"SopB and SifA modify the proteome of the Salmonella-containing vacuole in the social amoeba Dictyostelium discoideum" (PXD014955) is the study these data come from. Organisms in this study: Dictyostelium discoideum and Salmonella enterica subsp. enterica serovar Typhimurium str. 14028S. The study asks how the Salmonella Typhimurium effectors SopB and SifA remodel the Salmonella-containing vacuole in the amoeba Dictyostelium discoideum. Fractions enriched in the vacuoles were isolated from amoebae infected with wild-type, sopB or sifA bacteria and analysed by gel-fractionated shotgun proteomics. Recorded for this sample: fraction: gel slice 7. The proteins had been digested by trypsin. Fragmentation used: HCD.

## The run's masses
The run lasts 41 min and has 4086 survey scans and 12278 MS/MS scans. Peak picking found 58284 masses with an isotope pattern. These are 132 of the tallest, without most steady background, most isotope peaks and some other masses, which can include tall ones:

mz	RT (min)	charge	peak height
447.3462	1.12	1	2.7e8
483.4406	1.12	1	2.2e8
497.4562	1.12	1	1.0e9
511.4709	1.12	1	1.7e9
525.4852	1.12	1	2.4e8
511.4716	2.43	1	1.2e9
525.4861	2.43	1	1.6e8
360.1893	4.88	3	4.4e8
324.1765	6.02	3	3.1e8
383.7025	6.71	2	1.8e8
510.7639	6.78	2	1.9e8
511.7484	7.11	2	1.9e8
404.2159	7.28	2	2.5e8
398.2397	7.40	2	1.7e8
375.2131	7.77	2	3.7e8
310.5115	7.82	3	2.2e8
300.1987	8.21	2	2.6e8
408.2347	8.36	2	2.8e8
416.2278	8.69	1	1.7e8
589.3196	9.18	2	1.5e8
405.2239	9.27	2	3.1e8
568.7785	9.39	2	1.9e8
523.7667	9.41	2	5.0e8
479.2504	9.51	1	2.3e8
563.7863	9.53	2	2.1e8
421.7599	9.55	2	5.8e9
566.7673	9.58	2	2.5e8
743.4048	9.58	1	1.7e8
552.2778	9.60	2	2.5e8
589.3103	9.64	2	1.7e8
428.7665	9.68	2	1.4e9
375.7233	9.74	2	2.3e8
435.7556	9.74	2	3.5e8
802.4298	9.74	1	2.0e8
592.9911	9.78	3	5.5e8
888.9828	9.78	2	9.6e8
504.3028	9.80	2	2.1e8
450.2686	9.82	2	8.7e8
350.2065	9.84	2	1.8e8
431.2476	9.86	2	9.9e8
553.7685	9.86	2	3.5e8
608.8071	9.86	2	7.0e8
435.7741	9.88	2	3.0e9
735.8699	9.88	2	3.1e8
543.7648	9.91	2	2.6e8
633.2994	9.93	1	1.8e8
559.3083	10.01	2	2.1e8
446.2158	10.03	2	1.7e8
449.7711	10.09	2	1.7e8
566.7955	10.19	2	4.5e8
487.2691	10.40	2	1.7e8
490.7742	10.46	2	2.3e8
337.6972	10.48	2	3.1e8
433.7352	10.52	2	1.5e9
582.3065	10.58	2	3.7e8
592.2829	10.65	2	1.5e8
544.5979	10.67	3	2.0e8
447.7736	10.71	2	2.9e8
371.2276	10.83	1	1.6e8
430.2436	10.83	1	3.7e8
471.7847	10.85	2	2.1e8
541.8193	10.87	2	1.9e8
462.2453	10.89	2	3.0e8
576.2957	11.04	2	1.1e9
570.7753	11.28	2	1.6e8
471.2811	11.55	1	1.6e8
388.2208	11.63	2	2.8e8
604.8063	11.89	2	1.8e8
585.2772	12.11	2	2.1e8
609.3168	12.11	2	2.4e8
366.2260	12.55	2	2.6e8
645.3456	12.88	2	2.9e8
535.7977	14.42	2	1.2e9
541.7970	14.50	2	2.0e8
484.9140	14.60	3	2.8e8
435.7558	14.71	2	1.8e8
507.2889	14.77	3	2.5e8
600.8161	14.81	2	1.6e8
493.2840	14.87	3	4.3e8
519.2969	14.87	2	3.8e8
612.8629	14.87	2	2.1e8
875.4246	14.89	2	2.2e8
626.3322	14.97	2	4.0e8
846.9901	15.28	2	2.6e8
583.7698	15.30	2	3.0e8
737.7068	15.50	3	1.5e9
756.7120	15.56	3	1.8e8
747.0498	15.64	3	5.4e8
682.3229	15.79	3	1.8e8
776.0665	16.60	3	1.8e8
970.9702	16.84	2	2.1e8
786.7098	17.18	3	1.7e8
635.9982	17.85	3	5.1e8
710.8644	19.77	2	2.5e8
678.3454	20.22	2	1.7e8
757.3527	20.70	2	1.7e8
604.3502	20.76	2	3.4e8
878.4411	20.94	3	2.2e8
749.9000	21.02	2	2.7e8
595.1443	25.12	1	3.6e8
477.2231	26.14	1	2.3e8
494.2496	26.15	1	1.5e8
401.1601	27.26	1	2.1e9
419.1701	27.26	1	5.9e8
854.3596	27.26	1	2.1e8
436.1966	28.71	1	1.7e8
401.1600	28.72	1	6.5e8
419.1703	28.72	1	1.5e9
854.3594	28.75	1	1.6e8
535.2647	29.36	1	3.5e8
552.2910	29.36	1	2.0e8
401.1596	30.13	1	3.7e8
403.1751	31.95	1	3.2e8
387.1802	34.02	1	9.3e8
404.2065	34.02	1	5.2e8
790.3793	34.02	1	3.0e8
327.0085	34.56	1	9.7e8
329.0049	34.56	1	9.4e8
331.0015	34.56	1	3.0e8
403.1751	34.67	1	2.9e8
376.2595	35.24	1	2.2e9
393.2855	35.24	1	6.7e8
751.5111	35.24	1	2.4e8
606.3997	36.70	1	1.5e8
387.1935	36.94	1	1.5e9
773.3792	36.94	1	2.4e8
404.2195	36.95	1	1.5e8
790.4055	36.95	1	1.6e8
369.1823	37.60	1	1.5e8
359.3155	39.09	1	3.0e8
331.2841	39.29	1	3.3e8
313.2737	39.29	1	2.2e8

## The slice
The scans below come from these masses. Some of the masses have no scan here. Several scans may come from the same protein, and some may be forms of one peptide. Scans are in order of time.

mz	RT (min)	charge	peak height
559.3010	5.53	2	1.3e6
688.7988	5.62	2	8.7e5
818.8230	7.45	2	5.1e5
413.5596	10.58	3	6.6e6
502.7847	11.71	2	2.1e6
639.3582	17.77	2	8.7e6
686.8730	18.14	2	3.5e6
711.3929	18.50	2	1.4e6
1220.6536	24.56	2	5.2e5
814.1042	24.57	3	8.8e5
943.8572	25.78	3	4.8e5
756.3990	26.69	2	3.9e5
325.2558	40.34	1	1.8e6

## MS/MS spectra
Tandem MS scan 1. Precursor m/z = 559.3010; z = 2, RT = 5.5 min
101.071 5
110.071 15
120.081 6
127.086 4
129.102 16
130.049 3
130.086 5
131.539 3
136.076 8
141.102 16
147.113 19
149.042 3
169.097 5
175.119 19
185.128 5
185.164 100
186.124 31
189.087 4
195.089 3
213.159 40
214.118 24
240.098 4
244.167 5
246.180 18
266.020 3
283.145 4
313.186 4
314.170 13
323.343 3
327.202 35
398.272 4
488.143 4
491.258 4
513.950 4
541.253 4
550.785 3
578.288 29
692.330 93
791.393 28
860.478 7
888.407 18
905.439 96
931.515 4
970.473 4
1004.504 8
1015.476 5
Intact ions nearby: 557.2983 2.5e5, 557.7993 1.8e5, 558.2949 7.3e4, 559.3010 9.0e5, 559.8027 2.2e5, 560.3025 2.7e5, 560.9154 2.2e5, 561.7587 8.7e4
Putative peptide: IVNVNSSTQR
Estimated probability: 99%
Protein: Eukaryotic translation initiation factor 3 subunit M (eif3m, Q54KZ8)
Matched peaks: [(175.119, "y1"), (491.258, "y4"), (578.288, "y5"), (692.330, "y6"), (791.393, "y7"), (905.439, "y8"), (1004.504, "y9"), (213.159, "b2"), (327.202, "b3"), (888.407, "y8-NH3"), (185.164, "a2"), (550.785, "precursor-NH3++"), (186.124, "internal VN-CO"), (189.087, "internal ST"), (214.118, "internal VN"), (313.186, "internal VNV"), (101.071, "Imm-Q")]

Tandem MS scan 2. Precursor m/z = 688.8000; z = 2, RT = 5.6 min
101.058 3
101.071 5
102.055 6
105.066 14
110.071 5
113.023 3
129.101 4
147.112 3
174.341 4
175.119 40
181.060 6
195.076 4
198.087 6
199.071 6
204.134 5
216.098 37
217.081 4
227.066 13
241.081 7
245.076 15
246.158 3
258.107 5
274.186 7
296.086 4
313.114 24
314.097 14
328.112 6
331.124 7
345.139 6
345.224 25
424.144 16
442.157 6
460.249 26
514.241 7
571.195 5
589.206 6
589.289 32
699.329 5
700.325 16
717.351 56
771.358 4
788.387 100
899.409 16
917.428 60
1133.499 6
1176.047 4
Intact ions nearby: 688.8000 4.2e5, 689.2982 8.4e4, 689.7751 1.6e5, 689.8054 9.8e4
Putative peptide: EDSQEAQEDAVR
Estimated probability: 99%
Protein: Eukaryotic translation initiation factor 3 subunit M (eif3m, Q54KZ8)
Matched peaks: [(175.119, "y1"), (274.186, "y2"), (345.224, "y3"), (460.249, "y4"), (589.289, "y5"), (717.351, "y6"), (788.387, "y7"), (917.428, "y8"), (245.076, "b2"), (589.206, "b5"), (699.329, "y6-H2O"), (700.325, "y6-NH3"), (771.358, "y7-NH3"), (899.409, "y8-H2O"), (514.241, "y9-H2O++"), (227.066, "b2-H2O"), (314.097, "b3-H2O"), (442.157, "b4-H2O"), (571.195, "b5-H2O"), (102.055, "a1"), (217.081, "a2"), (198.087, "internal SQ-H2O"), (216.098, "internal SQ"), (258.107, "internal QE"), (313.114, "internal DSQ-H2O"), (331.124, "internal DSQ"), (345.139, "internal SQE"), (101.071, "Imm-Q")]

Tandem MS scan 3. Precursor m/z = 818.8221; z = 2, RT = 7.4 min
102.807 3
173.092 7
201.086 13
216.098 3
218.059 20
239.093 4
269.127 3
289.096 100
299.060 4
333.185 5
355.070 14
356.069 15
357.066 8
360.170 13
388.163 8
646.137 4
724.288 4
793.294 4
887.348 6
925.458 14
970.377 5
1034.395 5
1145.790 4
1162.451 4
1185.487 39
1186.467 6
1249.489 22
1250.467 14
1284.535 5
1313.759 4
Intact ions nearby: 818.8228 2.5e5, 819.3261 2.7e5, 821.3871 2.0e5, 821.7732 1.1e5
Putative peptide: C[Carbamidomethyl]GAVSQM[Oxidation]YDEM[Oxidation]ASR
Estimated probability: 99%
Protein: Large ribosomal subunit protein eL20 (rpl18a, Q54MK8)
Matched peaks: [(333.185, "y3"), (724.288, "y6"), (887.348, "y7"), (1034.395, "y8"), (1162.451, "y9"), (1249.489, "y10"), (218.059, "b2"), (289.096, "b3"), (388.163, "b4"), (1185.487, "y10-CH4SO"), (360.170, "a4"), (216.098, "internal SQ")]

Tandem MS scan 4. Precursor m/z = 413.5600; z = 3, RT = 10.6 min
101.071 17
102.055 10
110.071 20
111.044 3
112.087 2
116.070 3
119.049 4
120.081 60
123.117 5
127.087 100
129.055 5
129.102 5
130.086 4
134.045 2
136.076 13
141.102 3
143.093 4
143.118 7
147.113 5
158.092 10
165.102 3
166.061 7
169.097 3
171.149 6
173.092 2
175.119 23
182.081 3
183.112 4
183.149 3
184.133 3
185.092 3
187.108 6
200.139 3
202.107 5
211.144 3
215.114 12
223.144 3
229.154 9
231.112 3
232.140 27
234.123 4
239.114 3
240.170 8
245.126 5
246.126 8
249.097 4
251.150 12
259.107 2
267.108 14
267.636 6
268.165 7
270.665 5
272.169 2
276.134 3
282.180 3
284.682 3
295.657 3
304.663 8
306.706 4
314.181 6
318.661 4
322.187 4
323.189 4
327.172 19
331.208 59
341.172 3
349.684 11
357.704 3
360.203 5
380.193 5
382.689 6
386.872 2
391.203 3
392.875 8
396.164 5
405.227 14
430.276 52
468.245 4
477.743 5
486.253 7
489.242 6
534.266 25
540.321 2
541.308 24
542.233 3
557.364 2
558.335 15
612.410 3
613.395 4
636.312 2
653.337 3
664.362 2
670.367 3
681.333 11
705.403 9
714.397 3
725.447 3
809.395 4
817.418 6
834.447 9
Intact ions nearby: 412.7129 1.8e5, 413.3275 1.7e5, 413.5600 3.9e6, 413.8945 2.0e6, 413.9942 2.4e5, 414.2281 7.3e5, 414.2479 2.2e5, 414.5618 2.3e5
Putative peptide: [Carbamidomethyl]-PIHEFQVVGR
Estimated probability: 70%
Next best: something else (30%)
Protein: Large ribosomal subunit protein eL20 (rpl18a, Q54MK8), if the peptide is right
Matched peaks: [(175.119, "y1"), (232.140, "y2"), (331.208, "y3"), (430.276, "y4"), (558.335, "y5"), (705.403, "y6"), (834.447, "y7"), (486.253, "y8++"), (268.165, "b2"), (405.227, "b3"), (534.266, "b4"), (267.636, "b4++"), (681.333, "b5"), (341.172, "b5++"), (809.395, "b6"), (158.092, "y1-NH3"), (215.114, "y2-NH3"), (314.181, "y3-NH3"), (541.308, "y5-NH3"), (817.418, "y7-NH3"), (477.743, "y8-NH3++"), (127.087, "a1"), (240.170, "a2"), (653.337, "a5"), (239.114, "internal HE-CO"), (249.097, "internal HE-H2O"), (251.150, "internal IH"), (267.108, "internal HE"), (276.134, "internal FQ"), (380.193, "internal IHE"), (542.233, "internal HEFQ"), (101.071, "Imm-Q"), (102.055, "Imm-E"), (110.071, "Imm-H"), (112.087, "Imm-R-NH3"), (120.081, "Imm-F")]

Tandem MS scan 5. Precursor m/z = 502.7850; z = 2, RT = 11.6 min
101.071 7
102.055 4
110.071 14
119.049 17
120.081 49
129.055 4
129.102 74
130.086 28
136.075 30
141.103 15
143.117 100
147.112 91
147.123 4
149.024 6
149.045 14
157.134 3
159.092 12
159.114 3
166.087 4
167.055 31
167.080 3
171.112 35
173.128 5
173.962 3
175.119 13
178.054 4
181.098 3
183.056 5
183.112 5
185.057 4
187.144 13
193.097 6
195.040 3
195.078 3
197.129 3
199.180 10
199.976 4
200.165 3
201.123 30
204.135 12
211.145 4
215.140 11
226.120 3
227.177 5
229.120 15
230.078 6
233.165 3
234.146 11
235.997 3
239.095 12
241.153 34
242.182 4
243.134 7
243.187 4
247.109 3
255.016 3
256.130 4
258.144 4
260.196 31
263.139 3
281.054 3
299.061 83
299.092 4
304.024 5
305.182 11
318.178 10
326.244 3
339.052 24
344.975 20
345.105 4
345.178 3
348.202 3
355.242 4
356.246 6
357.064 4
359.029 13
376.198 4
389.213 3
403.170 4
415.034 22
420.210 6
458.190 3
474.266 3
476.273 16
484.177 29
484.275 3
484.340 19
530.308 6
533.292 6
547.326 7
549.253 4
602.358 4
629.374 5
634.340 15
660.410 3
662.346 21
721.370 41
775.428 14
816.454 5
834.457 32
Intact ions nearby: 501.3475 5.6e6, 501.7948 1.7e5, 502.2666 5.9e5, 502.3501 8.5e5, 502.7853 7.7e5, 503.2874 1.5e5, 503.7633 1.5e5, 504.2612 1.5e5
Putative peptide: GILSTIDASK
Estimated probability: 99%
Protein: Adenylate kinase (adkA, Q54QJ9)
Matched peaks: [(147.112, "y1"), (234.146, "y2"), (305.182, "y3"), (420.210, "y4"), (533.292, "y5"), (634.340, "y6"), (721.370, "y7"), (834.457, "y8"), (474.266, "y9++"), (171.112, "b2"), (129.102, "y1-H2O"), (130.086, "y1-NH3"), (258.144, "y5-H2O++"), (816.454, "y8-H2O"), (143.117, "a2")]

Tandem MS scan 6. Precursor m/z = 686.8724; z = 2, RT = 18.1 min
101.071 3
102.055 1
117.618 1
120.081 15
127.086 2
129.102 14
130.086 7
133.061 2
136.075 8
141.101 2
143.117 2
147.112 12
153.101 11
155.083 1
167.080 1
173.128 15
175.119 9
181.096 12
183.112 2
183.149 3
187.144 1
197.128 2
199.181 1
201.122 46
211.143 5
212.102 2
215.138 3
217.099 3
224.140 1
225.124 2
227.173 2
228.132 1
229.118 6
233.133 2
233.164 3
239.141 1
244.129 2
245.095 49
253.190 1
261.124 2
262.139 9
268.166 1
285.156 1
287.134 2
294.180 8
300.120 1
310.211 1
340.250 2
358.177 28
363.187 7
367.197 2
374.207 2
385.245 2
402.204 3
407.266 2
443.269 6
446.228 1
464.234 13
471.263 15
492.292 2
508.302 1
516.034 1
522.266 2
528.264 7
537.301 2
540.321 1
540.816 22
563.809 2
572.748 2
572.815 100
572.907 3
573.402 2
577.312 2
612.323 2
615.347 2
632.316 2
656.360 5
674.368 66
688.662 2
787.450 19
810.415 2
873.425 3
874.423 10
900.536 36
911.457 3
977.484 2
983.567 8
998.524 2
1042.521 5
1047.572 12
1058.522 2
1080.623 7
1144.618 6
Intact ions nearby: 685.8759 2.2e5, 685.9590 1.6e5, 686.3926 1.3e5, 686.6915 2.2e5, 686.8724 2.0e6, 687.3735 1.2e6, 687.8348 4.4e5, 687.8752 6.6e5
Putative peptide: DIPM[Oxidation]LLPITTDK
Estimated probability: 99%
Protein: Short-chain dehydrogenase/reductase family protein (DDB_G0271720, Q75JE7)
Matched peaks: [(147.112, "y1"), (262.139, "y2"), (363.187, "y3"), (464.234, "y4"), (577.312, "y5"), (674.368, "y6"), (787.450, "y7"), (900.536, "y8"), (1047.572, "y9"), (1144.618, "y10"), (572.815, "y10++"), (229.118, "b2"), (129.102, "y1-H2O"), (130.086, "y1-NH3"), (244.129, "y2-H2O"), (446.228, "y4-H2O"), (656.360, "y6-H2O"), (983.567, "y9-CH4SO"), (1080.623, "y10-CH4SO"), (540.816, "y10-CH4SO++"), (563.809, "y10-H2O++"), (201.122, "a2"), (183.149, "internal IP-CO"), (187.144, "internal IT-CO"), (197.128, "internal IT-H2O"), (199.181, "internal LL-CO"), (211.143, "internal IP"), (215.138, "internal IT"), (217.099, "internal PM[Oxidation]-CO"), (227.173, "internal LL"), (233.133, "internal M[Oxidation]L-CO"), (245.095, "internal PM[Oxidation]"), (261.124, "internal M[Oxidation]L"), (358.177, "internal IPM[Oxidation]"), (374.207, "internal M[Oxidation]LL"), (471.263, "internal IPM[Oxidation]L"), (528.264, "internal PITTD")]

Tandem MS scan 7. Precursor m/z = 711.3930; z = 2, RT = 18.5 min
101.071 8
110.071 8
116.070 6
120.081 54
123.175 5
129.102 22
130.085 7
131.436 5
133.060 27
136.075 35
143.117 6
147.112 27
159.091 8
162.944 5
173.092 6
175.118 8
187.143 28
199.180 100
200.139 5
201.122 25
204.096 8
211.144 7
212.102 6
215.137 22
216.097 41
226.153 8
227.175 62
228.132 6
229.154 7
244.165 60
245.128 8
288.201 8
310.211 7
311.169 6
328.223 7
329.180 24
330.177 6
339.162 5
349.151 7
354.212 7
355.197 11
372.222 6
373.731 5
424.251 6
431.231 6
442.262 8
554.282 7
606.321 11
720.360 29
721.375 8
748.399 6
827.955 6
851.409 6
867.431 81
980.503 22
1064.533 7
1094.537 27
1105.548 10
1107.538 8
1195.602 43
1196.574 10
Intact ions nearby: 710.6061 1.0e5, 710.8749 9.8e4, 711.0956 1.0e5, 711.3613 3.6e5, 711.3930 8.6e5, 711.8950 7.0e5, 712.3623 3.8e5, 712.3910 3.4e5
Putative peptide: ILTNLFNSFQPK
Estimated probability: 99%
Protein: Eukaryotic translation initiation factor 3 subunit M (eif3m, Q54KZ8)
Matched peaks: [(147.112, "y1"), (244.165, "y2"), (372.222, "y3"), (606.321, "y5"), (720.360, "y6"), (867.431, "y7"), (980.503, "y8"), (1195.602, "y10"), (227.175, "b2"), (328.223, "b3"), (442.262, "b4"), (129.102, "y1-H2O"), (130.085, "y1-NH3"), (226.153, "y2-H2O"), (354.212, "y3-H2O"), (355.197, "y3-NH3"), (310.211, "b3-H2O"), (424.251, "b4-H2O"), (199.180, "a2"), (187.143, "internal LT-CO"), (200.139, "internal NL-CO"), (215.137, "internal LT"), (216.097, "internal TN"), (228.132, "internal NL"), (311.169, "internal LTN-H2O"), (329.180, "internal LTN"), (349.151, "internal FNS"), (101.071, "Imm-Q"), (120.081, "Imm-F")]

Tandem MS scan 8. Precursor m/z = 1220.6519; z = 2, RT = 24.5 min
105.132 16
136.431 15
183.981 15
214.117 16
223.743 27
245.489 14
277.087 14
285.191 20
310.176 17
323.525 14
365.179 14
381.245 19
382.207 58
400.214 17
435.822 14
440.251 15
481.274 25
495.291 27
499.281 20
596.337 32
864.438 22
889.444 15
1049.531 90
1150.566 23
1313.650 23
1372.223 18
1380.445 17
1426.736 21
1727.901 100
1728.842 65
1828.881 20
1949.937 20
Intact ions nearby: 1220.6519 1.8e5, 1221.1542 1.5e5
Putative peptide: GVGVSVITPGFIYTPLVDSLDYK
Estimated probability: 90%
Protein: Short-chain dehydrogenase/reductase family protein (DDB_G0271720, Q75JE7)
Matched peaks: [(310.176, "y2"), (1049.531, "y9"), (1313.650, "y11"), (1426.736, "y12"), (1727.901, "y15"), (864.438, "y15++"), (214.117, "b3"), (400.214, "b5"), (499.281, "b6"), (382.207, "b5-H2O"), (481.274, "b6-H2O")]

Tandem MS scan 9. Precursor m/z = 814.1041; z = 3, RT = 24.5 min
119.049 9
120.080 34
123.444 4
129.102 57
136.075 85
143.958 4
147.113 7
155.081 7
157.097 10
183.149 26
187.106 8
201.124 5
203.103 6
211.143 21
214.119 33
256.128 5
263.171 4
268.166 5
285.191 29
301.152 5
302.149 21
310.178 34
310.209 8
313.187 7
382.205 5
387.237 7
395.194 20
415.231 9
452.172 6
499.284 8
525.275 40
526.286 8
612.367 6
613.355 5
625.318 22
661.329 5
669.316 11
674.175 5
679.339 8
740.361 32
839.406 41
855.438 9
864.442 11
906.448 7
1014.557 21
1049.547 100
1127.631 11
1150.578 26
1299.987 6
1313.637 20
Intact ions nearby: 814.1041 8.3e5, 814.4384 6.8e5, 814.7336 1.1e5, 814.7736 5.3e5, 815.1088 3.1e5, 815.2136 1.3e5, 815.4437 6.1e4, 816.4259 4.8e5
Same neutral mass as scan 8, at another charge and at about the same time. Shared peaks include that scan's b3, b6, y2, y9, y11 and y15++.
Putative peptide: GVGVSVITPGFIYTPLVDSLDYK
Estimated probability: 99%
Protein: Short-chain dehydrogenase/reductase family protein (DDB_G0271720, Q75JE7)
Matched peaks: [(147.113, "y1"), (310.178, "y2"), (625.318, "y5"), (740.361, "y6"), (839.406, "y7"), (1049.547, "y9"), (525.275, "y9++"), (1150.578, "y10"), (1313.637, "y11"), (864.442, "y15++"), (157.097, "b2"), (214.119, "b3"), (313.187, "b4"), (499.284, "b6"), (612.367, "b7"), (1014.557, "b11"), (1127.631, "b12"), (855.438, "y15-H2O++"), (906.448, "y16-NH3++"), (382.205, "b5-H2O"), (129.102, "a2"), (285.191, "a4"), (155.081, "internal PG"), (183.149, "internal PL-CO"), (187.106, "internal VS"), (201.124, "internal SL"), (211.143, "internal PL"), (256.128, "internal TPG"), (302.149, "internal PGF"), (310.209, "internal PLV"), (415.231, "internal PGFI"), (679.339, "internal PGFIYT"), (120.080, "Imm-F"), (136.075, "Imm-Y")]

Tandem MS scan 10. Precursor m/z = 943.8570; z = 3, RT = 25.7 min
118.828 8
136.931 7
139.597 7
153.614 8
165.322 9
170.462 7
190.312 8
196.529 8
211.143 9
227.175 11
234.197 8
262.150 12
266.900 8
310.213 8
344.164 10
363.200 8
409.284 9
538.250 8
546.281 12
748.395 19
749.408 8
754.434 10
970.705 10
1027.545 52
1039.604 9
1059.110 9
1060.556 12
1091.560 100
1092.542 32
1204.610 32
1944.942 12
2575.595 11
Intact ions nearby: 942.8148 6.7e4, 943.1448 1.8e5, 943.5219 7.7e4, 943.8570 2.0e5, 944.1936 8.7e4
Putative peptide: ILTVANTNVIGTLNTVLPM[Oxidation]VPIFESR isolated at M+1
Estimated probability: 55%
Next best: something else (45%)
Protein: Short-chain dehydrogenase/reductase family protein (DDB_G0271720, Q75JE7), if the peptide is right
Matched peaks: [(262.150, "y2"), (748.395, "y6"), (1091.560, "y9"), (546.281, "y9++"), (227.175, "b2"), (1039.604, "b10"), (310.213, "b3-H2O"), (409.284, "b4-H2O"), (344.164, "internal PM[Oxidation]V")]

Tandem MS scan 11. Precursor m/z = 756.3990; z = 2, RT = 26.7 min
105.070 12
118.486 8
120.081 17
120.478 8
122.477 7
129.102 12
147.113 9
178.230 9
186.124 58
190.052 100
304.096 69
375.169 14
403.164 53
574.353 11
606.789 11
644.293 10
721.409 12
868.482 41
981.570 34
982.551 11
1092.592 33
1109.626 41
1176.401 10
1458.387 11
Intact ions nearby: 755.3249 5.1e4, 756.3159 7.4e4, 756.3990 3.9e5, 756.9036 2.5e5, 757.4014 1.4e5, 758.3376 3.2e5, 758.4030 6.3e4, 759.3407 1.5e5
Putative peptide: [Acetyl]-M[Oxidation]NVQLFFNLLSK
Estimated probability: 98%
Protein: Endothelial monocyte-activating polypeptide II pro-EMAP II family protein (DDB_G0291926, Q54DX3)
Matched peaks: [(147.113, "y1"), (574.353, "y5"), (721.409, "y6"), (868.482, "y7"), (981.570, "y8"), (1109.626, "y9"), (190.052, "b1"), (304.096, "b2"), (403.164, "b3"), (644.293, "b5"), (129.102, "y1-H2O"), (1092.592, "y9-NH3"), (375.169, "a3"), (120.081, "Imm-F")]

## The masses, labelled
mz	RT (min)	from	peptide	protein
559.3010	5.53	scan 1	IVNVNSSTQR	eif3m
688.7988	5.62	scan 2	EDSQEAQEDAVR	eif3m
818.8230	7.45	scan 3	C[Carbamidomethyl]GAVSQM[Oxidation]YDEM[Oxidation]ASR	rpl18a
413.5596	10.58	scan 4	[Carbamidomethyl]-PIHEFQVVGR (uncertain)	rpl18a, if the peptide is right
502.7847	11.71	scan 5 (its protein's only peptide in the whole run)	GILSTIDASK	adkA (rests on one peptide)
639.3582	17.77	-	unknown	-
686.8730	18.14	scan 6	DIPM[Oxidation]LLPITTDK	Short-chain dehydrogenase/reductase family protein (Q75JE7)
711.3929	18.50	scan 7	ILTNLFNSFQPK	eif3m
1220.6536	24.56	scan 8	GVGVSVITPGFIYTPLVDSLDYK	Short-chain dehydrogenase/reductase family protein (Q75JE7)
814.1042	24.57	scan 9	GVGVSVITPGFIYTPLVDSLDYK	Short-chain dehydrogenase/reductase family protein (Q75JE7)
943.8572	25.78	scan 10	ILTVANTNVIGTLNTVLPM[Oxidation]VPIFESR isolated at M+1 (uncertain)	Short-chain dehydrogenase/reductase family protein (Q75JE7), if the peptide is right
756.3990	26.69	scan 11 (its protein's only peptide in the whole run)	[Acetyl]-M[Oxidation]NVQLFFNLLSK	Endothelial monocyte-activating polypeptide II pro-EMAP II family protein (Q54DX3) (rests on one peptide)
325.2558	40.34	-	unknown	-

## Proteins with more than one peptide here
- Scans 1, 2 and 7: 3 peptides of Eukaryotic translation initiation factor 3 subunit M (eif3m, Q54KZ8). These scans cover residues 117-128, 206-217 and 348-357 of its 401 residues.
- Scans 6, 8 and 9: 2 peptides of Short-chain dehydrogenase/reductase family protein (DDB_G0271720, Q75JE7). These scans cover residues 216-250 of its 342 residues. Scan 10 may belong here too.